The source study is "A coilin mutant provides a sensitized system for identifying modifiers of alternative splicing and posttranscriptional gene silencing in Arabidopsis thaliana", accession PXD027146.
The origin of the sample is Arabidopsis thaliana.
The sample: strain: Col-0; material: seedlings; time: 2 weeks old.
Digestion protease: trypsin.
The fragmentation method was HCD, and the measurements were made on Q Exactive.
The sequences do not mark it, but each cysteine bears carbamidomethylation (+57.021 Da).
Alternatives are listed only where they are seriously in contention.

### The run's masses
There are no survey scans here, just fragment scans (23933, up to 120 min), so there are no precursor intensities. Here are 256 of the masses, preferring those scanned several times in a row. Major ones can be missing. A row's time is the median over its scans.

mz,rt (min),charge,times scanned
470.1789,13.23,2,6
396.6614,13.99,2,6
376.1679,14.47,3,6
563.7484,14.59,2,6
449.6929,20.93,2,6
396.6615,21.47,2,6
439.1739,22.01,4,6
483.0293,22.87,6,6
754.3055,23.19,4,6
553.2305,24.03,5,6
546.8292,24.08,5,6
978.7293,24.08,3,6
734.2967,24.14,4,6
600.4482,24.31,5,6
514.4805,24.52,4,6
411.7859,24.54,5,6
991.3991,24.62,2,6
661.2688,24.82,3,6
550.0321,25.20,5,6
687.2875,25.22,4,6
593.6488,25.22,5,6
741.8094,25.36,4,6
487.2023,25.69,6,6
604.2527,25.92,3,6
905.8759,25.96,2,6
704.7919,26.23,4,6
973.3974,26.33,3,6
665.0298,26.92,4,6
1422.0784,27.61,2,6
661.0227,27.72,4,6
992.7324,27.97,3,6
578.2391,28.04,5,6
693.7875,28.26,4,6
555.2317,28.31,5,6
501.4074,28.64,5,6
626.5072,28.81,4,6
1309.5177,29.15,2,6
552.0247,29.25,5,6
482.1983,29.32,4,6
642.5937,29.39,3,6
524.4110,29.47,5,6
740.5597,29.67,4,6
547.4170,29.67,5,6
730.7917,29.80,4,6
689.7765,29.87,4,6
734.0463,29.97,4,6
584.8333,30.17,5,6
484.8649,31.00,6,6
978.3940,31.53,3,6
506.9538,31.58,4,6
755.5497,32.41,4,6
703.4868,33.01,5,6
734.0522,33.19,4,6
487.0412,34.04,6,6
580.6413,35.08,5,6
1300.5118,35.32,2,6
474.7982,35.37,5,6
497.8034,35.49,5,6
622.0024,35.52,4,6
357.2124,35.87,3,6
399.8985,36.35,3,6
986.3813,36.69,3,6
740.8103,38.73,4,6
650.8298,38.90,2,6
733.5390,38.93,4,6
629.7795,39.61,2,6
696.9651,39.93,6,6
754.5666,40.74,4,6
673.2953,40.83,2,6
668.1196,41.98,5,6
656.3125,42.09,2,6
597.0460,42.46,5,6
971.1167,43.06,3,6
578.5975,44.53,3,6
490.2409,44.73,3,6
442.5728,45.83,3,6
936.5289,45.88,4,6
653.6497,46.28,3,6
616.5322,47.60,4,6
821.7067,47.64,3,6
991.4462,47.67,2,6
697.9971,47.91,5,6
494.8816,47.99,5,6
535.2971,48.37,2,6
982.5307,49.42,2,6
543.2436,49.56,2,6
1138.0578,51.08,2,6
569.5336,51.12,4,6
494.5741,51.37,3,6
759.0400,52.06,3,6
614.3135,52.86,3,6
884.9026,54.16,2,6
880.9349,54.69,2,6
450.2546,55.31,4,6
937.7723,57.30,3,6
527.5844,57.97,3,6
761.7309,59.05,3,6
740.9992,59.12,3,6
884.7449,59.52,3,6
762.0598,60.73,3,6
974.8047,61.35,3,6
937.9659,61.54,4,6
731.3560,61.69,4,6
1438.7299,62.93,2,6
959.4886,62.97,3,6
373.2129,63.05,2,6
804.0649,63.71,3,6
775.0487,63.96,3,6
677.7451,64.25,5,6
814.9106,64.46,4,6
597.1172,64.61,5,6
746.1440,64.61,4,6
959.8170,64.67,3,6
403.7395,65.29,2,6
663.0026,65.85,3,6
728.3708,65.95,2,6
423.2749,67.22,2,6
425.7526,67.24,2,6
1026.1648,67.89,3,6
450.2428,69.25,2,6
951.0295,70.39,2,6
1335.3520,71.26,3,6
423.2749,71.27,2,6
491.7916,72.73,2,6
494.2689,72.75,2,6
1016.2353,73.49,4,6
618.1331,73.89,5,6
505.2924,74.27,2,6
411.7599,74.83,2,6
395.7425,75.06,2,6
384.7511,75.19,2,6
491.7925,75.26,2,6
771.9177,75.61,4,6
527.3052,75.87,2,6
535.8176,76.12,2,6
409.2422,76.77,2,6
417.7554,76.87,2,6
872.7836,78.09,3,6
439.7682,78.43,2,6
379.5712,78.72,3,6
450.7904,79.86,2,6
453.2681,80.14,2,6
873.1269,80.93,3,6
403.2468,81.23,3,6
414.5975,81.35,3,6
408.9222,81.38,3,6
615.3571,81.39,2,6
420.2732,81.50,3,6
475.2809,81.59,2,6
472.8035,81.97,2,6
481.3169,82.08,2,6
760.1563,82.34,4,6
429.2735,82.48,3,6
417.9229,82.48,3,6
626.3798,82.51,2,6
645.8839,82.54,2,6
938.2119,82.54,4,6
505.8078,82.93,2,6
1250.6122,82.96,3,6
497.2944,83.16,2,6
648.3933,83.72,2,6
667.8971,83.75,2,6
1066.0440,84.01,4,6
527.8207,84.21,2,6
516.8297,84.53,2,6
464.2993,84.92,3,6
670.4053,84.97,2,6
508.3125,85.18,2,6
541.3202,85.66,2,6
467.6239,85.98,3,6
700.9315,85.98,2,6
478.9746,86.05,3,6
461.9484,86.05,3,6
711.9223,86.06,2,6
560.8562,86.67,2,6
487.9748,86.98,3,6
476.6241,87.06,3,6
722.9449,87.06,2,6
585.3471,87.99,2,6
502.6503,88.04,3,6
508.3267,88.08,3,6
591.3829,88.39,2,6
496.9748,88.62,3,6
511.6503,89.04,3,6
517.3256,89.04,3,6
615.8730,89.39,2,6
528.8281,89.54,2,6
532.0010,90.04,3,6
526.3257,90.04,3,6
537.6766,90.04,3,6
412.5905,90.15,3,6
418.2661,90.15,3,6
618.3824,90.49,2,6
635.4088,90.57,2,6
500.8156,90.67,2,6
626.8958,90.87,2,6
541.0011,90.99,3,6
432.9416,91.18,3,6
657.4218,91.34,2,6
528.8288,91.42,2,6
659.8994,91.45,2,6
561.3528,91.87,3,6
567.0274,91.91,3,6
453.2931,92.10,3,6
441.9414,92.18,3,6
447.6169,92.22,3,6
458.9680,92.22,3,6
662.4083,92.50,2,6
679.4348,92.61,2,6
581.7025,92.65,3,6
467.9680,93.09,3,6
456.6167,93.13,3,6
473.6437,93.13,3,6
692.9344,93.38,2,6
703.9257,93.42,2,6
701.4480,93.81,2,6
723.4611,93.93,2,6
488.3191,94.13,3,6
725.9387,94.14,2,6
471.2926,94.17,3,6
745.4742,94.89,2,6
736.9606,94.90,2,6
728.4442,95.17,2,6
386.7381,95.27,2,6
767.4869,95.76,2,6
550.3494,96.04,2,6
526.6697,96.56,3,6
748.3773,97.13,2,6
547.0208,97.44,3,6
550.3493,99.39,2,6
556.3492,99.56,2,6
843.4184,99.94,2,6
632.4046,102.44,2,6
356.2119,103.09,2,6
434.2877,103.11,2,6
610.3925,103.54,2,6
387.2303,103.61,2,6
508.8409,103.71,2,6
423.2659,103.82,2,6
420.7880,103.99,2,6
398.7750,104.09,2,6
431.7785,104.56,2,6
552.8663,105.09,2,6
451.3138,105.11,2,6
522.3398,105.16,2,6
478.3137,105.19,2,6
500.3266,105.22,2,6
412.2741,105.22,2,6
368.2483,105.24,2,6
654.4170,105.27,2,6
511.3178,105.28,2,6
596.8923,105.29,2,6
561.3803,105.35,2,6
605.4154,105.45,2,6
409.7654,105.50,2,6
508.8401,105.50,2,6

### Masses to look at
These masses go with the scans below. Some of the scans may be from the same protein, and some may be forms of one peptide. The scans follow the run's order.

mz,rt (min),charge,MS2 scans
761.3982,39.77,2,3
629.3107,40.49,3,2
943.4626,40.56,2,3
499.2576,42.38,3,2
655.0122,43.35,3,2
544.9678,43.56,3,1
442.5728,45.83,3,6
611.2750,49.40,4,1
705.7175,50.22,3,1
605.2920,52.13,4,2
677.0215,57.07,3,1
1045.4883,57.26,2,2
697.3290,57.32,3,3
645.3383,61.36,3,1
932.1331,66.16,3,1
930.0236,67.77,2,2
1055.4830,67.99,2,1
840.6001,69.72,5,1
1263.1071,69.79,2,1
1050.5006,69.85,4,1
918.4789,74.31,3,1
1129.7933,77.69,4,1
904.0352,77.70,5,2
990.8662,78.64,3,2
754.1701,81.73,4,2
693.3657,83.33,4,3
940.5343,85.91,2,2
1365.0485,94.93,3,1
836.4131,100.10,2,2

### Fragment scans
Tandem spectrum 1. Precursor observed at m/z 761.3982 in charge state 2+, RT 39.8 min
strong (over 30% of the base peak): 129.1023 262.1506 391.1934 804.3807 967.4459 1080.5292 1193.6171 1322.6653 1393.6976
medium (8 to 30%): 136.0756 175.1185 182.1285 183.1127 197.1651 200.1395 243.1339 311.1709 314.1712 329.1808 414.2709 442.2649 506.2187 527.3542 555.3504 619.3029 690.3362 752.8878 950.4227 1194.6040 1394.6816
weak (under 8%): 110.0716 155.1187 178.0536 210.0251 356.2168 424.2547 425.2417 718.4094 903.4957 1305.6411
Peak annotations: 967.4459 = y8, 1080.5292 = y9, 1193.6171 = y10, 804.3807 = y7, 1393.6976 = y12, 1322.6653 = y11, 262.1506 = y2, 391.1934 = y3, 555.3504 = b5, 690.3362 = y6, 414.2709 = a4, 311.1709 = b3-H2O, 442.2649 = b4, 329.1808 = b3, 752.8878 = precursor-NH3²⁺, 527.3542 = a5, 506.2187 = y4, 136.0756 = imm(Y), 200.1395 = b2, 175.1185 = y1, 619.3029 = y5, 182.1285 = b2-H2O, 243.1339 = internal EL, 183.1127 = b2-NH3, 314.1712 = internal AEL, 950.4227 = y8-NH3, 718.4094 = b6, 1305.6411 = y11-NH3, 425.2417 = b4-NH3, 903.4957 = b8, 356.2168 = internal ELL, 424.2547 = b4-H2O
Possible identities: {"KAELLYNAIDESR": "high, 99%"}
From: Phosphoserine aminotransferase 2, chloroplastic (PSAT2, Q9SHP0)

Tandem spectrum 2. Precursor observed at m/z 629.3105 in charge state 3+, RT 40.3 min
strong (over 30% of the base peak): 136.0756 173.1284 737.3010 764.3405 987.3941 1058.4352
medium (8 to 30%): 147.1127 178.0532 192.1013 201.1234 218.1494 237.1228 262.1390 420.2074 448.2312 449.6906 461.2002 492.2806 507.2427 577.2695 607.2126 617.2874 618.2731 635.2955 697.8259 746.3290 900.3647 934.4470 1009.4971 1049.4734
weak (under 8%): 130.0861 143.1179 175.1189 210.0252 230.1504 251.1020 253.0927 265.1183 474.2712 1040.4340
Peak annotations: 136.0756 = imm(Y), 764.3405 = y7, 201.1234 = y2-NH3, 492.2806 = b4, 507.2427 = y5, 635.2955 = y6, 218.1494 = y2, 618.2731 = y6-NH3, 934.4470 = y9, 1049.4734 = y10, 237.1228 = a2, 461.2002 = internal PTFD, 147.1127 = y1, 617.2874 = y6-H2O, 420.2074 = y4, 746.3290 = y7-H2O, 697.8259 = y13²⁺, 1009.4971 = b9, 130.0861 = y1-NH3, 230.1504 = internal TK, 265.1183 = b2, 474.2712 = b4-H2O
Possible identities: {"YTKVPTFDGLEQSSDAK": "high, 99%"}
From: Phosphoserine aminotransferase 2, chloroplastic (PSAT2, Q9SHP0)

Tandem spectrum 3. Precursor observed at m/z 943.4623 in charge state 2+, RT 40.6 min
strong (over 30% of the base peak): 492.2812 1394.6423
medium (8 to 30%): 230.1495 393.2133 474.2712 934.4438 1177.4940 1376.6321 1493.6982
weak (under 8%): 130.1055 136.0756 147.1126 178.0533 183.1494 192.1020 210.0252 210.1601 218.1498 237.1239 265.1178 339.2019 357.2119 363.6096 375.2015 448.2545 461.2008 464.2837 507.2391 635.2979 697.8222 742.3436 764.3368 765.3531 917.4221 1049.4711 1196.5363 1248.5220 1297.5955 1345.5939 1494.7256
The same neutral mass as scan 2, in a different charge state and at about the same time. Shared peaks include scan 2's y1, y2, y5, y6, y7, y9, y10 and y13²⁺.
Peak annotations: 1394.6423 = y13, 492.2812 = b4, 474.2712 = b4-H2O, 934.4438 = y9, 393.2133 = b3, 1376.6321 = y13-H2O, 230.1495 = internal TK, 1493.6982 = y14, 1196.5363 = y11, 464.2837 = a4, 764.3368 = y7, 265.1178 = b2, 375.2015 = b3-H2O, 136.0756 = imm(Y), 1049.4711 = y10, 1297.5955 = y12, 237.1239 = a2, 697.8222 = y13²⁺, 635.2979 = y6, 218.1498 = y2, 461.2008 = internal PTFD, 507.2391 = y5, 147.1126 = y1, 917.4221 = y9-NH3
Possible identities: {"YTKVPTFDGLEQSSDAK": "high, 99%"}
From: Phosphoserine aminotransferase 2, chloroplastic (PSAT2, Q9SHP0)

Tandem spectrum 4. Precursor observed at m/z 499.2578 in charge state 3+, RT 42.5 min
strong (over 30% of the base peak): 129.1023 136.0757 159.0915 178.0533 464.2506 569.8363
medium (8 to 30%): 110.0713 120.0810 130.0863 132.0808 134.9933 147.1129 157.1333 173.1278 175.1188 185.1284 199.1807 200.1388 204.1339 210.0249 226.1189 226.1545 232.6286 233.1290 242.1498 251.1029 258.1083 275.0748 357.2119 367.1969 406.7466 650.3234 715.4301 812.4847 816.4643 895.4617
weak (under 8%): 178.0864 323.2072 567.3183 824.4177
Peak annotations: 129.1023 = y1-H2O, 136.0757 = imm(Y), 159.0915 = imm(W), 464.2506 = y4, 147.1129 = y1, 204.1339 = y2, 226.1189 = b2-H2O, 650.3234 = y5, 130.0863 = y1-NH3, 357.2119 = b3, 367.1969 = y3, 232.6286 = y4²⁺
Possible identities: {"KDLPQTYWPYGK": "high, 99%"}
From: GDSL esterase/lipase ESM1 (ESM1, Q9LJG3)

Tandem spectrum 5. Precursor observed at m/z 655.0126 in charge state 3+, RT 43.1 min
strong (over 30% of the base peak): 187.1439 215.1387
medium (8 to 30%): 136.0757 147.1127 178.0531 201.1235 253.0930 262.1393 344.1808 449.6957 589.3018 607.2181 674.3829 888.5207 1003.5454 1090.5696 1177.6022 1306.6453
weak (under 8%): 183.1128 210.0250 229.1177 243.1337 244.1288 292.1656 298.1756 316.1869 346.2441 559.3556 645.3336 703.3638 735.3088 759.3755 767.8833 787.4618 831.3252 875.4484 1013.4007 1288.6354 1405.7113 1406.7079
Peak annotations: 187.1439 = a2, 215.1387 = b2, 1306.6453 = y12, 344.1808 = internal TLE, 1177.6022 = y11, 674.3829 = y6, 201.1235 = y2-NH3, 1090.5696 = y10, 1003.5454 = y9, 888.5207 = y8, 589.3018 = y11²⁺, 147.1127 = y1, 229.1177 = internal EV, 787.4618 = y7, 559.3556 = y5, 1288.6354 = y12-H2O, 243.1337 = internal LE, 298.1756 = b3-H2O, 346.2441 = y3, 1406.7079 = y13 M+1, 759.3755 = y14-NH3²⁺, 316.1869 = b3, 767.8833 = y14²⁺, 703.3638 = y13²⁺, 1405.7113 = y13
Possible identities: {"TITLEVESSDTIDNVKAK": "high, 99%"}
From: Ubiquitin-ribosomal protein eS31y fusion protein (RPS27AB, P59232) (or a close relative)

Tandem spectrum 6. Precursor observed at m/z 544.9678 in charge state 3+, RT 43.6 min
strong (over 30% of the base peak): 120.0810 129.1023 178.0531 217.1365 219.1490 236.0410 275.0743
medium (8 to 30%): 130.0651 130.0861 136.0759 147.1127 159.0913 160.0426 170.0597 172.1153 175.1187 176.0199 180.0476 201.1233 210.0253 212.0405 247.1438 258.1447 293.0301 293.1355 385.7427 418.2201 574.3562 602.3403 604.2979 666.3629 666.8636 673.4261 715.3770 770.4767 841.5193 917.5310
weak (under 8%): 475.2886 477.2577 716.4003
Peak annotations: 129.1023 = y1-H2O, 217.1365 = a2, 147.1127 = y1, 130.0861 = y1-NH3, 917.5310 = y8, 258.1447 = y2-H2O
Possible identities: {"MIADVSVSDKIVVEK": "low, 60%"}
From: UDP-glucose 6-dehydrogenase 2 (UGD2, Q9LIA8) (or a close relative), if the peptide is right

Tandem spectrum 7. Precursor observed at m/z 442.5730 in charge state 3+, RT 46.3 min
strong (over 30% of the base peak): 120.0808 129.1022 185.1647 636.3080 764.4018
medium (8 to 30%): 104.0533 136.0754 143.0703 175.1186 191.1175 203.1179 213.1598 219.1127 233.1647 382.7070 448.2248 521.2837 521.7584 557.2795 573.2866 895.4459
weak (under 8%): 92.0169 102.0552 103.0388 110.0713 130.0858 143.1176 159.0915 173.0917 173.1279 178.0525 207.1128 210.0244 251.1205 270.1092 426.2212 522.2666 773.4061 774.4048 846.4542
Peak annotations: 120.0808 = imm(F), 185.1647 = a2, 636.3080 = y5, 764.4018 = y6, 191.1175 = internal AF-CO, 521.2837 = y4, 895.4459 = y7, 104.0533 = imm(M), 175.1186 = y1, 213.1598 = b2, 382.7070 = y6²⁺, 219.1127 = internal AF, 557.2795 = y9²⁺, 448.2248 = y7²⁺, 521.7584 = y8²⁺
Possible identities: {"LVAFMKDFQAR": "high, 99%"}
From: Phosphoserine aminotransferase 2, chloroplastic (PSAT2, Q9SHP0)

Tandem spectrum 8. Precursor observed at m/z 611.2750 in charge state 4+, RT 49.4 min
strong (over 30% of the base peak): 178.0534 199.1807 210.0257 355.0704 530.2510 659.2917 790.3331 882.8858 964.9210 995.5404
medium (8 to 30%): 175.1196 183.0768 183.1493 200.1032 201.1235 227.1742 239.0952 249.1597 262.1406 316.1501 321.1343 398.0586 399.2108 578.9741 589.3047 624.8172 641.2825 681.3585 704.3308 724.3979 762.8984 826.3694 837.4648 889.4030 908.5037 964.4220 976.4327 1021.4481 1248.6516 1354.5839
Peak annotations: 790.3331 = y6, 659.2917 = y5, 530.2510 = y4, 964.9210 = y16²⁺ M+1, 882.8858 = y15²⁺, 175.1196 = y1, 964.4220 = y16²⁺, 200.1032 = b2, 183.0768 = b2-NH3, 976.4327 = y8, 399.2108 = y3, 889.4030 = y7, 641.2825 = y5-H2O, 316.1501 = internal SDL
Possible identities: {"AQSDLYNWRGSGMSVMEMSHR": "high, 99%"}
From: Phosphoserine aminotransferase 2, chloroplastic (PSAT2, Q9SHP0)

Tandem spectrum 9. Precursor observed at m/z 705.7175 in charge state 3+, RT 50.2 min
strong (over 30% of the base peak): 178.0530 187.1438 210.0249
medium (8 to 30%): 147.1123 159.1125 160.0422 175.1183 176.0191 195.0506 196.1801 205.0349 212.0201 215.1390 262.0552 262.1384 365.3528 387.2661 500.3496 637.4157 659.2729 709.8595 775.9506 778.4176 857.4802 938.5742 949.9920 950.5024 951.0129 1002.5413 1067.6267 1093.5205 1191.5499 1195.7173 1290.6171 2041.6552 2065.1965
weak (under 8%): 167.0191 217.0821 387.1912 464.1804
Peak annotations: 187.1438 = a2, 951.0129 = y16²⁺, 175.1183 = y1, 215.1390 = b2, 1067.6267 = y9, 1195.7173 = y10, 637.4157 = y5, 938.5742 = y8, 387.2661 = y3, 500.3496 = y4
Possible identities: {"TLADYDIQKESTLHLVLR": "fairly high, 90%"}
From: Ubiquitin-ribosomal protein eS31y fusion protein (RPS27AB, P59232) (or a close relative)

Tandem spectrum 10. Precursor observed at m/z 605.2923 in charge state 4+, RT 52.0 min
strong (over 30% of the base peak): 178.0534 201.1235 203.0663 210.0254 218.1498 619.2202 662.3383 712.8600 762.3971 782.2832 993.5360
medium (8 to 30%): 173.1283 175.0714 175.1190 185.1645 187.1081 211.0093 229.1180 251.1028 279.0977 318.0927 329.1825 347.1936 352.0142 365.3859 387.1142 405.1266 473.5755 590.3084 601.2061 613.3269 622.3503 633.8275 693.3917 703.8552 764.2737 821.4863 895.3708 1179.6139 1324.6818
Peak annotations: 712.8600 = y13²⁺, 762.3971 = y14²⁺, 662.3383 = y12²⁺, 993.5360 = y9, 203.0663 = b2, 218.1498 = y2, 782.2832 = b7, 619.2202 = b6, 201.1235 = y2-NH3, 318.0927 = b3, 175.0714 = a2, 764.2737 = b7-H2O, 693.3917 = y6, 633.8275 = y11²⁺, 251.1028 = internal DY-CO, 821.4863 = y7, 279.0977 = internal DY, 601.2061 = b6-H2O, 329.1825 = y3-H2O, 1179.6139 = y10, 387.1142 = b4-H2O, 703.8552 = y13-H2O²⁺, 622.3503 = y5, 895.3708 = b8, 347.1936 = y3, 405.1266 = b4, 187.1081 = internal SV, 590.3084 = y10²⁺
Possible identities: {"SDDSVDYIVTGSWGDKAFKEAK": "high, 99%"}
From: Phosphoserine aminotransferase 2, chloroplastic (PSAT2, Q9SHP0)

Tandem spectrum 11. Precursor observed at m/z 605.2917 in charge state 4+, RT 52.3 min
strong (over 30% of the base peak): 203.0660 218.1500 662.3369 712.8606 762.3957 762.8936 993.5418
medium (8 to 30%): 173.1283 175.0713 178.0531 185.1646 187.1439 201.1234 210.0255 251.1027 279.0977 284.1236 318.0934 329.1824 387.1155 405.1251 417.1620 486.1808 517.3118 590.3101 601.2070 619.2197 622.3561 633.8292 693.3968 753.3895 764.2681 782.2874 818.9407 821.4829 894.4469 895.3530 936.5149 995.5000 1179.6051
The same precursor as scan 10 and at about the same time. Recurring here: scan 10's y7, y9, y10, y10²⁺, y11²⁺, y12²⁺, y13²⁺ and y14²⁺.
Peak annotations: 712.8606 = y13²⁺, 762.8936 = y14²⁺ M+1, 762.3957 = y14²⁺, 662.3369 = y12²⁺, 993.5418 = y9, 203.0660 = b2, 218.1500 = y2, 619.2197 = b6, 782.2874 = b7, 318.0934 = b3, 175.0713 = a2, 693.3968 = y6, 590.3101 = y10²⁺, 764.2681 = b7-H2O, 753.3895 = y14-H2O²⁺, 329.1824 = y3-H2O, 821.4829 = y7, 251.1027 = internal DY-CO, 601.2070 = b6-H2O, 387.1155 = b4-H2O, 201.1234 = y2-NH3, 405.1251 = b4, 818.9407 = y15²⁺, 279.0977 = internal DY, 633.8292 = y11²⁺, 417.1620 = internal DDSV, 1179.6051 = y10, 936.5149 = y8, 622.3561 = y5, 486.1808 = b5-H2O
Possible identities: {"SDDSVDYIVTGSWGDKAFKEAK": "high, 99%"}
From: Phosphoserine aminotransferase 2, chloroplastic (PSAT2, Q9SHP0)

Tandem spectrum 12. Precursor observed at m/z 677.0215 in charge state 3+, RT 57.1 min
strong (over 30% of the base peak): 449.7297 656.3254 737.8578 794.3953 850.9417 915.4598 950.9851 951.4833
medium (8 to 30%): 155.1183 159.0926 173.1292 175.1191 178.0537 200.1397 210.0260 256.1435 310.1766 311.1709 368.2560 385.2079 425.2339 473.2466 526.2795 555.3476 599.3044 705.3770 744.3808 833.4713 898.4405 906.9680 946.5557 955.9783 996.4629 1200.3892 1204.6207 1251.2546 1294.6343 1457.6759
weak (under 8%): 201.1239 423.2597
Relative to scan 1, this peptide measures about 507.26 Da heavier. Shared peaks include that scan's b2, b5 and y1. Shifted by that mass: scan 1's y3 to 898.4405 (y7 here).
Peak annotations: 951.4833 = y16²⁺ M+1, 950.9851 = y16²⁺, 737.8578 = y12²⁺, 915.4598 = y15²⁺, 794.3953 = y13²⁺, 850.9417 = y14²⁺, 449.7297 = y7²⁺, 656.3254 = y11²⁺, 200.1397 = b2, 996.4629 = y8-NH3, 599.3044 = y10²⁺, 385.2079 = y6²⁺, 526.2795 = y4, 555.3476 = b5, 1457.6759 = y12-NH3, 898.4405 = y7, 311.1709 = b3-H2O, 175.1191 = y1, 1294.6343 = y11-NH3, 425.2339 = b4-NH3
Possible identities: {"KAELLYNAIDESRGFFR": "high, 99%"}
From: Phosphoserine aminotransferase 2, chloroplastic (PSAT2, Q9SHP0)

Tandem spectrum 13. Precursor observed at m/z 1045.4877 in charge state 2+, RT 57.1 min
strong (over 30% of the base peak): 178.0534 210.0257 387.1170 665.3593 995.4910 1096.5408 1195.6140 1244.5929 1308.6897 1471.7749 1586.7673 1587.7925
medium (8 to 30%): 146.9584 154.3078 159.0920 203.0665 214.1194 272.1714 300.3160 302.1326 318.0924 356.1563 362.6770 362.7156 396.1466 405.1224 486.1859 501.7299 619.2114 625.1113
Compared with scan 11, the neutral mass is about 328.18 Da lighter. The peaks in common include scan 11's b2, b3, b4 and b6. Moved by the same mass: that scan's y9 to 665.3593 (y6 here).
Peak annotations: 1195.6140 = y11, 1096.5408 = y10, 1586.7673 = y14, 995.4910 = y9, 1308.6897 = y12, 1471.7749 = y13, 387.1170 = b4-H2O, 665.3593 = y6, 619.2114 = b6, 318.0924 = b3, 486.1859 = b5-H2O, 203.0665 = b2, 405.1224 = b4, 302.1326 = internal DSV, 159.0920 = imm(W)
Possible identities: {"SDDSVDYIVTGSWGDKAFK": "high, 99%"}
From: Phosphoserine aminotransferase 2, chloroplastic (PSAT2, Q9SHP0)

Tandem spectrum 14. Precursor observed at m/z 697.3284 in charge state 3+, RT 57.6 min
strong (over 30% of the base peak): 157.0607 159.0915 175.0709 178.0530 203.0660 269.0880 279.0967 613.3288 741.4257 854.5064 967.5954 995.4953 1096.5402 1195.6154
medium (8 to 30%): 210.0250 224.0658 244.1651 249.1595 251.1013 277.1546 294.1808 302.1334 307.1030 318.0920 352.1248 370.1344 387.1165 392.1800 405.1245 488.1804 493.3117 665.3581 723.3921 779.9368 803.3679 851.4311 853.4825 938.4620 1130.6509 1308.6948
Same neutral mass as scan 13, in a different charge state and at about the same time. Shared peaks include that scan's b2, b3, b4, y6, y9, y10, y11 and y12.
Peak annotations: 1096.5402 = y10, 203.0660 = b2, 1195.6154 = y11, 995.4953 = y9, 159.0915 = imm(W), 175.0709 = a2, 279.0967 = internal DY, 251.1013 = internal DY-CO, 277.1546 = y2-NH3, 318.0920 = b3, 387.1165 = b4-H2O, 392.1800 = internal DYI, 405.1245 = b4, 665.3581 = y6, 302.1334 = internal DSV, 1308.6948 = y12, 294.1808 = y2, 938.4620 = y8, 851.4311 = y7, 493.3117 = y4
Possible identities: {"SDDSVDYIVTGSWGDKAFK": "high, 99%"}
From: Phosphoserine aminotransferase 2, chloroplastic (PSAT2, Q9SHP0)

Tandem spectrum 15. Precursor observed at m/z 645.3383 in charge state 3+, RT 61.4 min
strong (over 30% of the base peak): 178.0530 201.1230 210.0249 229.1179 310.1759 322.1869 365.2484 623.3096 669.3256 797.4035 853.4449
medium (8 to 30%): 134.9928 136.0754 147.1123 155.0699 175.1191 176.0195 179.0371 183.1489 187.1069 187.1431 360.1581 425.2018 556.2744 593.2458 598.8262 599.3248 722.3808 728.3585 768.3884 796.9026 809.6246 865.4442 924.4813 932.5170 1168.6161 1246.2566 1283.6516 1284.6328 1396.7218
Peak annotations: 201.1230 = a2, 229.1179 = b2, 310.1759 = y2, 853.4449 = y15²⁺, 797.4035 = y14²⁺ M+1, 669.3256 = y5, 796.9026 = y14²⁺, 865.4442 = y7, 556.2744 = internal PVMLD, 136.0754 = imm(Y), 147.1123 = y1, 1396.7218 = b13, 768.3884 = y6, 425.2018 = y3, 360.1581 = internal MLD
Possible identities: {"DLIGNARDITPVMLDYK": "high, 99%"}
From: Phosphoserine aminotransferase 2, chloroplastic (PSAT2, Q9SHP0)

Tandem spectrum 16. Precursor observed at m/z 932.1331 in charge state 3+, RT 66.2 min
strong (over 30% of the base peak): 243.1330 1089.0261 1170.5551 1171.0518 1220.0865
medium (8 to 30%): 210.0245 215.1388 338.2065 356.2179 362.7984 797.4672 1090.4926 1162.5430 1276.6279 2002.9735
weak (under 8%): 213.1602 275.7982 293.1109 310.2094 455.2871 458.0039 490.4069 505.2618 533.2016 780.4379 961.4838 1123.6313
Peak annotations: 1089.0261 = y18²⁺, 1171.0518 = y19²⁺ M+1, 243.1330 = b2, 1170.5551 = y19²⁺, 1220.0865 = y20²⁺, 215.1388 = a2, 356.2179 = b3, 797.4672 = y7, 1276.6279 = y21²⁺, 338.2065 = b3-H2O, 961.4838 = y15²⁺, 455.2871 = b4, 780.4379 = y7-NH3, 293.1109 = internal EY, 213.1602 = internal IV
Possible identities: {"ELIVYPTGETMREYWEPNNLAIR": "fairly high, 90%"}
From: GDSL esterase/lipase ESM1 (ESM1, Q9LJG3)

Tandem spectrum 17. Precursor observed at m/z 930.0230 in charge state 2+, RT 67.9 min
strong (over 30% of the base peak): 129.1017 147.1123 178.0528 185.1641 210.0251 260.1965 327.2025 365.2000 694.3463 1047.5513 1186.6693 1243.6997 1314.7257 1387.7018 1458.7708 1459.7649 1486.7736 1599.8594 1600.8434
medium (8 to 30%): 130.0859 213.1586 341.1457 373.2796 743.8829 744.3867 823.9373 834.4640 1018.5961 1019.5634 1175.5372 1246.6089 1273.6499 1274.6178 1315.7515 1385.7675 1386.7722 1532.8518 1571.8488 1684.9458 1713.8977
Peak annotations: 1314.7257 = y13, 1243.6997 = y12, 327.2025 = b3, 1599.8594 = b16, 1387.7018 = b14, 1186.6693 = y11, 185.1641 = a2, 147.1123 = y1, 260.1965 = y2, 1486.7736 = b15, 129.1017 = y1-H2O, 1459.7649 = a15 M+1, 1458.7708 = a15, 1532.8518 = y15, 1386.7722 = y14 M+1, 213.1586 = b2, 373.2796 = y3, 1571.8488 = a16, 834.4640 = y7, 823.9373 = y16²⁺, 1385.7675 = y14, 130.0859 = y1-NH3, 1273.6499 = b13, 1018.5961 = y9
Possible identities: {"VINFAAGPAALPENVLLK with a sodium ion in place of a proton (+21.982 Da) (unlocalised)": "fairly high, 90%"}
From: Phosphoserine aminotransferase 2, chloroplastic (PSAT2, Q9SHP0)

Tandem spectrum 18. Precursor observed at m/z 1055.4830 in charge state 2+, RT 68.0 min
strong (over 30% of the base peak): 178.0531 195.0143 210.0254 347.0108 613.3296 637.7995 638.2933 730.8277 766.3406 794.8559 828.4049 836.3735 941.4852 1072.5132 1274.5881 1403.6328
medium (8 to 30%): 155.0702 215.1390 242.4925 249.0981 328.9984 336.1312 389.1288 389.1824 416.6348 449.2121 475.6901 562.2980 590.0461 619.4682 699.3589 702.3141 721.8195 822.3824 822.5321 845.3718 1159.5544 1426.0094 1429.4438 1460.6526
Peak annotations: 730.8277 = b13²⁺, 941.4852 = b8, 1072.5132 = b9, 828.4049 = b7, 836.3735 = y9, 794.8559 = b15²⁺, 1403.6328 = b12, 766.3406 = b14²⁺, 1274.5881 = b11, 637.7995 = b11²⁺, 845.3718 = b16²⁺, 822.3824 = y16-H2O²⁺, 699.3589 = b6, 702.3141 = b12²⁺, 721.8195 = b13-H2O²⁺, 562.2980 = b5, 249.0981 = b2, 1460.6526 = b13, 449.2121 = b4, 1159.5544 = b10, 215.1390 = internal IT, 336.1312 = b3, 389.1288 = internal SDEG
Possible identities: {"(pyro)-QHSLLHEIMSDEGAGTMITG": "high, 99%"}
From: Acetylglutamate kinase, chloroplastic (NAGK, Q9SCL7)

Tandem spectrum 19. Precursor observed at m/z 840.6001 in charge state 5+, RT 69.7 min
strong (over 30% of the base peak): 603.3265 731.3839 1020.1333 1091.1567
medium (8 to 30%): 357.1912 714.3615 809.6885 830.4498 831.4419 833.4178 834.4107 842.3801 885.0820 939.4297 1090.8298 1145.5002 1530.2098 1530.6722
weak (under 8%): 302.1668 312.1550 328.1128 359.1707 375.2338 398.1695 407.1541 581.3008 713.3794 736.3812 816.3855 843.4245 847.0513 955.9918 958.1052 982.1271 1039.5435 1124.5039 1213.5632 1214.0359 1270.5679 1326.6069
Peak annotations: 603.3265 = y5, 731.3839 = y6, 1091.1567 = b28³⁺ M+1, 1020.1333 = b26³⁺, 830.4498 = y7, 714.3615 = y6-NH3, 1090.8298 = b28³⁺, 842.3801 = b14-NH3²⁺, 357.1912 = y6-H2O²⁺, 375.2338 = y3, 1326.6069 = b22²⁺, 955.9918 = y17²⁺, 958.1052 = b24³⁺, 713.3794 = y6-H2O, 302.1668 = y5²⁺, 847.0513 = b21³⁺, 328.1128 = internal DPD, 312.1550 = internal PDV, 398.1695 = b3, 407.1541 = internal YGAD
Possible identities: {"SYFFFDGRHNTEKAQEEMAHLLYGADPDVVQPMTVR": "fairly high, 90%"}
From: GDSL esterase/lipase ESM1 (ESM1, Q9LJG3)

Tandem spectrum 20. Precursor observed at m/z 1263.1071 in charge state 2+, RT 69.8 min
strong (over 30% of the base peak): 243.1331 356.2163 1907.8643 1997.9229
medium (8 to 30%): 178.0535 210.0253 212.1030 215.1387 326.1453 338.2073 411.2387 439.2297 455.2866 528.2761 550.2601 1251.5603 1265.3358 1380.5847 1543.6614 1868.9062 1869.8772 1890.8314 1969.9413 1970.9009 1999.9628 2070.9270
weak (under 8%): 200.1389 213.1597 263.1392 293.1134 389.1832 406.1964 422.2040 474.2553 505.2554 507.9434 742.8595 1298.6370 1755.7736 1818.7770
Relative to scan 16, this peptide measures about 269.18 Da lighter. The peaks in common include scan 16's b2, b3 and b4. Moved by the same mass: scan 16's y7 to 528.2761 (y5 here).
Peak annotations: 1907.8643 = y16, 243.1331 = b2, 356.2163 = b3, 1997.9229 = b16, 528.2761 = y5, 215.1387 = a2, 439.2297 = internal PNNL, 2070.9270 = y17, 338.2073 = b3-H2O, 326.1453 = internal PNN, 455.2866 = b4, 212.1030 = internal PN, 1969.9413 = a16, 1868.9062 = b15, 1890.8314 = y16-NH3, 263.1392 = internal VY, 293.1134 = internal EY, 213.1597 = internal IV
Possible identities: {"ELIVYPTGETMREYWEPNNLA": "fairly high, 90%"}
From: GDSL esterase/lipase ESM1 (ESM1, Q9LJG3)

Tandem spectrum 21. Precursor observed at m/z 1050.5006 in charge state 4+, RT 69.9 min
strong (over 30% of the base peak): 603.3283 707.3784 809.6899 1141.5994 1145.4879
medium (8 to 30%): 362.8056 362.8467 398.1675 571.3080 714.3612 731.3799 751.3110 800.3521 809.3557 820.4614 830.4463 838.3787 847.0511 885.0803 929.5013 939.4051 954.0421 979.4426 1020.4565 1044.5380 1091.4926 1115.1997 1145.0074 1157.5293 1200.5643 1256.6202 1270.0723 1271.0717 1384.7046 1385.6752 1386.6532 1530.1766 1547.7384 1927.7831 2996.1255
The same neutral mass as scan 19, at another charge and at about the same time. Recurring here: that scan's b3, b21³⁺, y5, y6 and y7.
Peak annotations: 1141.5994 = y10, 809.6899 = b20³⁺ M+1, 603.3283 = y5, 830.4463 = y7, 1145.0074 = b19²⁺, 1256.6202 = y11, 809.3557 = b20³⁺, 1547.7384 = y14, 731.3799 = y6, 847.0511 = b21³⁺, 1384.7046 = y13, 979.4426 = b16²⁺, 1020.4565 = b8, 1044.5380 = y9, 571.3080 = y10²⁺, 1157.5293 = b9, 714.3612 = y6-NH3, 398.1675 = b3, 1270.0723 = b21²⁺
Possible identities: {"SYFFFDGRHNTEKAQEEMAHLLYGADPDVVQPMTVR": "fairly high, 90%"}
From: GDSL esterase/lipase ESM1 (ESM1, Q9LJG3)

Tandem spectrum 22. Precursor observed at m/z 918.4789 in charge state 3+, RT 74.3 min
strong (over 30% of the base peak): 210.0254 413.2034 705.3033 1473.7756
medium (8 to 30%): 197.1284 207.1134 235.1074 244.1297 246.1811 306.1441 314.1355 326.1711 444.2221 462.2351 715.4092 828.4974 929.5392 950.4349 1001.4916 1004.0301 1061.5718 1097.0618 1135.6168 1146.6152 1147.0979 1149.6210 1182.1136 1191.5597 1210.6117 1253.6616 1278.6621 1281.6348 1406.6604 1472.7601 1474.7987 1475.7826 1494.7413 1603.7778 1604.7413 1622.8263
Peak annotations: none
Possible identities: unidentified

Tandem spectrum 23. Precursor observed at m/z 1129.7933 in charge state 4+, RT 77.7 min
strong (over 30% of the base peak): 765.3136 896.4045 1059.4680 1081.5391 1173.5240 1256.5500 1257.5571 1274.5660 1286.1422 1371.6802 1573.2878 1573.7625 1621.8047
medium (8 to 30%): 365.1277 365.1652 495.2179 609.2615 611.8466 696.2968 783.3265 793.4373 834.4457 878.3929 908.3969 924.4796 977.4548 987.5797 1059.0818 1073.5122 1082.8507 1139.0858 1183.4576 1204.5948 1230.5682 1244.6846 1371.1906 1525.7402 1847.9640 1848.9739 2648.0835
Peak annotations: 1081.5391 = y28³⁺, 1274.5660 = b11, 1621.8047 = y28²⁺, 1257.5571 = b11-NH3, 1256.5500 = b11-H2O, 1059.4680 = b9, 765.3136 = b7-H2O, 896.4045 = b8, 1573.2878 = y27²⁺, 1286.1422 = y22²⁺, 1173.5240 = b10, 1139.0858 = y20²⁺, 878.3929 = b8-H2O, 783.3265 = b7, 1244.6846 = y11, 924.4796 = y16²⁺, 1371.1906 = y24²⁺, 908.3969 = b16-NH3²⁺, 365.1277 = internal CFG, 1848.9739 = y16 M+1, 987.5797 = y9, 696.2968 = b6, 1204.5948 = y21²⁺, 793.4373 = y14²⁺, 1847.9640 = y16, 495.2179 = b4, 1059.0818 = y19²⁺, 609.2615 = b5
Possible identities: {"IHDENSSLYNTPPCFGIYMCGLVFDDLLEQGGLKEVEKK": "fairly high, 90%"}
From: Phosphoserine aminotransferase 2, chloroplastic (PSAT2, Q9SHP0)

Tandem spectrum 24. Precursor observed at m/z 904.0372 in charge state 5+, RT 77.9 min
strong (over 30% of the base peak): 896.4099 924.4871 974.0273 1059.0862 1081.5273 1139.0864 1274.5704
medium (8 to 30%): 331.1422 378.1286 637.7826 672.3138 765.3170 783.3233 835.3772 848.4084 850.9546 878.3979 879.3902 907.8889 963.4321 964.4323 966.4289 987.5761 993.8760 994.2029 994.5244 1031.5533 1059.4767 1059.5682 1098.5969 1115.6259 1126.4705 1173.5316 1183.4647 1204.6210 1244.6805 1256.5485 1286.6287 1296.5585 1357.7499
The same neutral mass as scan 23, in a different charge state and at about the same time. Shared peaks include scan 23's b11, y9, y11, y16²⁺, y19²⁺, y20²⁺, y21²⁺ and y28³⁺.
Peak annotations: 924.4871 = y16²⁺, 1081.5273 = y28³⁺, 974.0273 = y17²⁺, 896.4099 = b8, 1059.0862 = y19²⁺, 1139.0864 = y20²⁺, 1274.5704 = b11, 1244.6805 = y11, 964.4323 = b17-H2O²⁺, 850.9546 = y15²⁺, 907.8889 = b16-H2O²⁺, 878.3979 = b8-H2O, 987.5761 = y9, 672.3138 = internal PPCFGI, 879.3902 = b8-NH3, 1357.7499 = y12, 637.7826 = b11²⁺, 765.3170 = b7-H2O, 1256.5485 = b11-H2O, 1173.5316 = b10, 1059.4767 = b9, 1204.6210 = y21²⁺, 331.1422 = internal CGL, 378.1286 = internal FDD, 1098.5969 = y10-NH3, 1115.6259 = y10, 783.3233 = b7
Possible identities: {"IHDENSSLYNTPPCFGIYMCGLVFDDLLEQGGLKEVEKK": "fairly high, 90%"}
From: Phosphoserine aminotransferase 2, chloroplastic (PSAT2, Q9SHP0)

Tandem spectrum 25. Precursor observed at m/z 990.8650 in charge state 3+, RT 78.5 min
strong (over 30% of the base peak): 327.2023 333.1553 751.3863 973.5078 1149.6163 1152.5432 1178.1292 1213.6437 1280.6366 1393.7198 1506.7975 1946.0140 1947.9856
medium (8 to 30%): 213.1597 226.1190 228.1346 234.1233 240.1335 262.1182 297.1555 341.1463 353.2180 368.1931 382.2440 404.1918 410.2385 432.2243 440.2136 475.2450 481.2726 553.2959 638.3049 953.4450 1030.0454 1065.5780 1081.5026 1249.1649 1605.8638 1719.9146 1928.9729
Relative to scan 17, the neutral mass is about 1111.54 Da heavier. Shared peaks include scan 17's b2 and b3. Moved by the same mass: that scan's y7 to 1946.0140 (y16 here).
Peak annotations: 1946.0140 = y16, 1152.5432 = y9, 973.5078 = y16²⁺, 1178.1292 = y21²⁺, 327.2023 = b3, 1149.6163 = y20²⁺, 1280.6366 = y10, 1506.7975 = y12, 751.3863 = y5, 1393.7198 = y11, 1213.6437 = y22²⁺, 333.1553 = internal NFA, 262.1182 = internal NF, 1030.0454 = y17²⁺, 1081.5026 = y8, 234.1233 = internal NF-CO, 240.1335 = internal PAA, 404.1918 = internal NFAA, 213.1597 = b2, 1249.1649 = y23²⁺, 553.2959 = internal PENVL, 953.4450 = y7, 297.1555 = internal AAGP, 440.2136 = internal PENV, 226.1190 = internal AGP, 341.1463 = internal PEN, 1065.5780 = y18²⁺, 1928.9729 = y16-NH3, 353.2180 = internal PAAL, 1605.8638 = y13, 1719.9146 = y14, 228.1346 = internal IN, 638.3049 = y4, 475.2450 = y3
Possible identities: {"VINFAAGPAALPENVLLKAQSDLYNWR": "high, 99%"}
From: Phosphoserine aminotransferase 2, chloroplastic (PSAT2, Q9SHP0)

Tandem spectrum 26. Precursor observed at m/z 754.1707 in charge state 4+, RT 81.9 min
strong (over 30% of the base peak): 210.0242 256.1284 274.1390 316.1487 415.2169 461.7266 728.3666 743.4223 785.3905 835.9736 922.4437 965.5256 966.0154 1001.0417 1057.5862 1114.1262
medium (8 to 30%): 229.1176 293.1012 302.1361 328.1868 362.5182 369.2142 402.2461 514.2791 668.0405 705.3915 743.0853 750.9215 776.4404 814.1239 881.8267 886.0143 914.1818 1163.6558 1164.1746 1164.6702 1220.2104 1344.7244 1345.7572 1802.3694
Peak annotations: 1001.0417 = y19²⁺, 256.1284 = b3-H2O, 1057.5862 = y20²⁺, 1114.1262 = y21²⁺, 785.3905 = y8, 743.4223 = y21³⁺ M+1, 316.1487 = internal SDL, 965.5256 = y18²⁺, 461.7266 = y9²⁺, 835.9736 = y16²⁺, 274.1390 = b3, 415.2169 = internal VSDL, 728.3666 = y7, 922.4437 = y9, 705.3915 = y20³⁺, 743.0853 = y21³⁺, 402.2461 = y3, 1163.6558 = y22²⁺, 1344.7244 = y13, 302.1361 = internal VSD, 750.9215 = y14²⁺, 328.1868 = internal DLV, 1220.2104 = y23²⁺, 229.1176 = internal DL, 914.1818 = y26³⁺
Possible identities: {"SSVVSDLVLLACVGLRPILVHGGGPDINR": "high, 99%"}
From: Acetylglutamate kinase, chloroplastic (NAGK, Q9SCL7)

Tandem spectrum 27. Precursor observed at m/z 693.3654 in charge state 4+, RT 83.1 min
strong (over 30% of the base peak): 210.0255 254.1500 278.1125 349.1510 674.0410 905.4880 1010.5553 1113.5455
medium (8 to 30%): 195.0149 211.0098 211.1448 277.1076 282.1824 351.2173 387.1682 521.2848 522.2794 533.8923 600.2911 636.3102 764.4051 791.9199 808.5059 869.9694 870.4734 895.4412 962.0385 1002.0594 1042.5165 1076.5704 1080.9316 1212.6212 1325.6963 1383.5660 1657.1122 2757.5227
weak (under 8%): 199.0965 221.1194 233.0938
Relative to scan 7, this peptide measures about 1444.74 Da heavier. Recurring here: that scan's y4, y5, y6 and y7.
Peak annotations: 1010.5553 = y18²⁺, 905.4880 = y16²⁺, 349.1510 = internal YNA, 278.1125 = internal YN, 1113.5455 = y9, 674.0410 = y18³⁺, 254.1500 = b3-H2O, 1212.6212 = y10, 521.2848 = y4, 764.4051 = y6, 636.3102 = y5, 1325.6963 = y11, 870.4734 = y15²⁺ M+1, 962.0385 = y17²⁺, 895.4412 = y7, 1042.5165 = y8, 869.9694 = y15²⁺, 211.1448 = internal PL, 791.9199 = y13²⁺, 282.1824 = internal PLA
Possible identities: {"ASIYNAMPLAGVEKLVAFMKDFQAR": "high, 99%"}
From: Phosphoserine aminotransferase 2, chloroplastic (PSAT2, Q9SHP0)

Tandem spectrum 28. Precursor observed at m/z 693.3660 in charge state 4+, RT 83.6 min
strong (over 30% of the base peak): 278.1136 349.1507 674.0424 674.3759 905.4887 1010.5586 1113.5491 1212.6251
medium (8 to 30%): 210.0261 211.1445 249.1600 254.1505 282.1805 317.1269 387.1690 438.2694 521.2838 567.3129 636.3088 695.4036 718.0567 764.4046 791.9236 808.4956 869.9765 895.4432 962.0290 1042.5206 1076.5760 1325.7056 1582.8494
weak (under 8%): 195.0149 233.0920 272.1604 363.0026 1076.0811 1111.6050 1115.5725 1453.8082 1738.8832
Same precursor as scan 27. The peaks in common include that scan's y10, y11, y13²⁺, y15²⁺, y16²⁺, y17²⁺, y18²⁺ and y18³⁺.
Peak annotations: 1010.5586 = y18²⁺, 674.3759 = y18³⁺ M+1, 349.1507 = internal YNA, 278.1136 = internal YN, 905.4887 = y16²⁺, 1113.5491 = y9, 674.0424 = y18³⁺, 1212.6251 = y10, 1325.7056 = y11, 521.2838 = y4, 1042.5206 = y8, 254.1505 = b3-H2O, 869.9765 = y15²⁺, 962.0290 = y17²⁺, 764.4046 = y6, 211.1445 = internal PL, 636.3088 = y5, 895.4432 = y7, 1076.5760 = y19²⁺ M+1, 791.9236 = y13²⁺, 1582.8494 = y13, 438.2694 = internal PLAGV, 567.3129 = internal PLAGVE, 282.1805 = internal PLA, 317.1269 = internal NAM, 1453.8082 = y12, 1076.0811 = y19²⁺, 1111.6050 = y20²⁺, 272.1604 = b3
Possible identities: {"ASIYNAMPLAGVEKLVAFMKDFQAR": "high, 99%"}
From: Phosphoserine aminotransferase 2, chloroplastic (PSAT2, Q9SHP0)

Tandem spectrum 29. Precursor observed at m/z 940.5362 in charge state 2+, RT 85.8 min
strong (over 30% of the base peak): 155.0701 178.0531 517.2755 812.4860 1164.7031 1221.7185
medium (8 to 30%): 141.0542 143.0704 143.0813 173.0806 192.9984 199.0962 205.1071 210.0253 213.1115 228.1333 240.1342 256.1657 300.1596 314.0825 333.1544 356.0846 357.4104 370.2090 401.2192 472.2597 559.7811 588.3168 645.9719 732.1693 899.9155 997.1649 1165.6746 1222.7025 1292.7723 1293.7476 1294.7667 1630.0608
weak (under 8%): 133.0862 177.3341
Peak annotations: 812.4860 = y7, 517.2755 = b4, 1164.7031 = y11, 1221.7185 = y12, 370.2090 = b3, 588.3168 = b5, 333.1544 = internal NFA, 1292.7723 = y13, 143.0813 = b1, 256.1657 = b2, 240.1342 = internal PAA
Possible identities: {"(carb)-VINFAAGPAALPENVLLK": "low, 40%"}
From: Phosphoserine aminotransferase 2, chloroplastic (PSAT2, Q9SHP0), if the peptide is right

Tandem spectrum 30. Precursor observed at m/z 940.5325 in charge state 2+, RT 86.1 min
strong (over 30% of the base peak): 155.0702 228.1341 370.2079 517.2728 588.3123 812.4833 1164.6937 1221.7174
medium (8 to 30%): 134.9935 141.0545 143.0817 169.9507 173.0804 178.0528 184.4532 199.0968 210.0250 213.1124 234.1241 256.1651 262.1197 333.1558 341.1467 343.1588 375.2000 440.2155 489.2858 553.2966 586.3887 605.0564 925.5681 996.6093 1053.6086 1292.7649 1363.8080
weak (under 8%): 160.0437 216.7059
Peak annotations: 812.4833 = y7, 517.2728 = b4, 1221.7174 = y12, 1164.6937 = y11, 370.2079 = b3, 228.1341 = internal IN, 588.3123 = b5, 1292.7649 = y13, 440.2155 = internal PENV, 143.0817 = b1, 262.1197 = internal NF, 333.1558 = internal NFA, 925.5681 = y8, 1363.8080 = y14, 256.1651 = b2, 996.6093 = y9, 375.2000 = internal INF, 553.2966 = internal PENVL, 586.3887 = y5, 341.1467 = internal PEN, 343.1588 = internal ENV, 234.1241 = internal NF-CO
Possible identities: {"(carb)-VINFAAGPAALPENVLLK": "fairly high, 90%"}
From: Phosphoserine aminotransferase 2, chloroplastic (PSAT2, Q9SHP0)

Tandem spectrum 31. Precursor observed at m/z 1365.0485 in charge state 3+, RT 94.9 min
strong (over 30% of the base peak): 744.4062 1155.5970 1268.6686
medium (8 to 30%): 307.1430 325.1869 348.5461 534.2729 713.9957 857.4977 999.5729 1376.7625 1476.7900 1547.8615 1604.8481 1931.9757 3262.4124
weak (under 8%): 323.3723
Peak annotations: 744.4062 = y6, 1268.6686 = b11, 1155.5970 = b10, 857.4977 = y7, 307.1430 = y2, 1604.8481 = y15, 999.5729 = y9, 1476.7900 = y13, 534.2729 = y4, 325.1869 = internal PLN
Possible identities: {"AESDLRQLLEIPSEYSVLFLQGGATTQFAALPLNLCK": "fairly high, 90%"}
From: Phosphoserine aminotransferase 2, chloroplastic (PSAT2, Q9SHP0)

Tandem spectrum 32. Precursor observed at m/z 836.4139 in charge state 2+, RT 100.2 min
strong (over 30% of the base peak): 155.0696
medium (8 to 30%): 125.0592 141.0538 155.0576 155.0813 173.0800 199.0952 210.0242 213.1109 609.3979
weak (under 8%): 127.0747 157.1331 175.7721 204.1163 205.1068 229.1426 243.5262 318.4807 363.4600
Peak annotations: none
Possible identities: no confident match

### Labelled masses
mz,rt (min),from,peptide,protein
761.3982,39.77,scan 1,KAELLYNAIDESR,PSAT2
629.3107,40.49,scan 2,YTKVPTFDGLEQSSDAK,PSAT2
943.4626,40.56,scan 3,YTKVPTFDGLEQSSDAK,PSAT2
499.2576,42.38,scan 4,KDLPQTYWPYGK,ESM1
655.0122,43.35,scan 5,TITLEVESSDTIDNVKAK,RPS27AB (or a close relative)
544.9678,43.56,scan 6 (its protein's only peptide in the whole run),MIADVSVSDKIVVEK (uncertain),"UGD2 (or a close relative), if the peptide is right (rests on one peptide)"
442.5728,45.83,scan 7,LVAFMKDFQAR,PSAT2
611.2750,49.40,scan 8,AQSDLYNWRGSGMSVMEMSHR,PSAT2
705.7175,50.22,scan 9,TLADYDIQKESTLHLVLR,RPS27AB (or a close relative)
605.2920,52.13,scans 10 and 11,SDDSVDYIVTGSWGDKAFKEAK,PSAT2
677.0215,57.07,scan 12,KAELLYNAIDESRGFFR,PSAT2
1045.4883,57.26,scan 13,SDDSVDYIVTGSWGDKAFK,PSAT2
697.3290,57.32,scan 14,SDDSVDYIVTGSWGDKAFK,PSAT2
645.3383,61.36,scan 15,DLIGNARDITPVMLDYK,PSAT2
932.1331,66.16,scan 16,ELIVYPTGETMREYWEPNNLAIR,ESM1
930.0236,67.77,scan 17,VINFAAGPAALPENVLLK + a sodium ion in place of a proton (+21.982 Da) (site open),PSAT2
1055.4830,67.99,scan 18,(pyro)-QHSLLHEIMSDEGAGTMITG,NAGK
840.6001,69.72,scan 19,SYFFFDGRHNTEKAQEEMAHLLYGADPDVVQPMTVR,ESM1
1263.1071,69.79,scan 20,ELIVYPTGETMREYWEPNNLA,ESM1
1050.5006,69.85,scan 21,SYFFFDGRHNTEKAQEEMAHLLYGADPDVVQPMTVR,ESM1
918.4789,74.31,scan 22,unlabelled,-
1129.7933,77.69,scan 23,IHDENSSLYNTPPCFGIYMCGLVFDDLLEQGGLKEVEKK,PSAT2
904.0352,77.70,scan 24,IHDENSSLYNTPPCFGIYMCGLVFDDLLEQGGLKEVEKK,PSAT2
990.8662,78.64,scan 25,VINFAAGPAALPENVLLKAQSDLYNWR,PSAT2
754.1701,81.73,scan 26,SSVVSDLVLLACVGLRPILVHGGGPDINR,NAGK
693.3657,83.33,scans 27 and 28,ASIYNAMPLAGVEKLVAFMKDFQAR,PSAT2
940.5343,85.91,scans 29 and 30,(carb)-VINFAAGPAALPENVLLK,PSAT2
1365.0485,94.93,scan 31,AESDLRQLLEIPSEYSVLFLQGGATTQFAALPLNLCK,PSAT2
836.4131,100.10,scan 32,unlabelled,-

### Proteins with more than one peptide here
- Scans 1, 2, 3, 7, 8, 10, 11, 12, 13, 14, 15, 17, 23, 24, 25, 27, 28, 30 and 31: 13 peptides of Phosphoserine aminotransferase 2, chloroplastic (PSAT2, Q9SHP0). These scans cover residues 63-101, 112-170, 186-202, 272-327, 331-347 and 396-420 of its 422 residues. Scan 29 may belong here too.
- Scans 4, 16, 19, 20 and 21: 4 peptides of GDSL esterase/lipase ESM1 (ESM1, Q9LJG3). These scans cover residues 57-68 and 319-377 of its 392 residues.
- Scans 5 and 9: 2 peptides of Ubiquitin-ribosomal protein eS31y fusion protein (RPS27AB, P59232). These scans cover residues 12-29 and 55-72 of its 157 residues. Each could also come from a close relative.
- Scans 18 and 26: 2 peptides of Acetylglutamate kinase, chloroplastic (NAGK, Q9SCL7). These scans cover residues 104-132 and 328-347 of its 347 residues.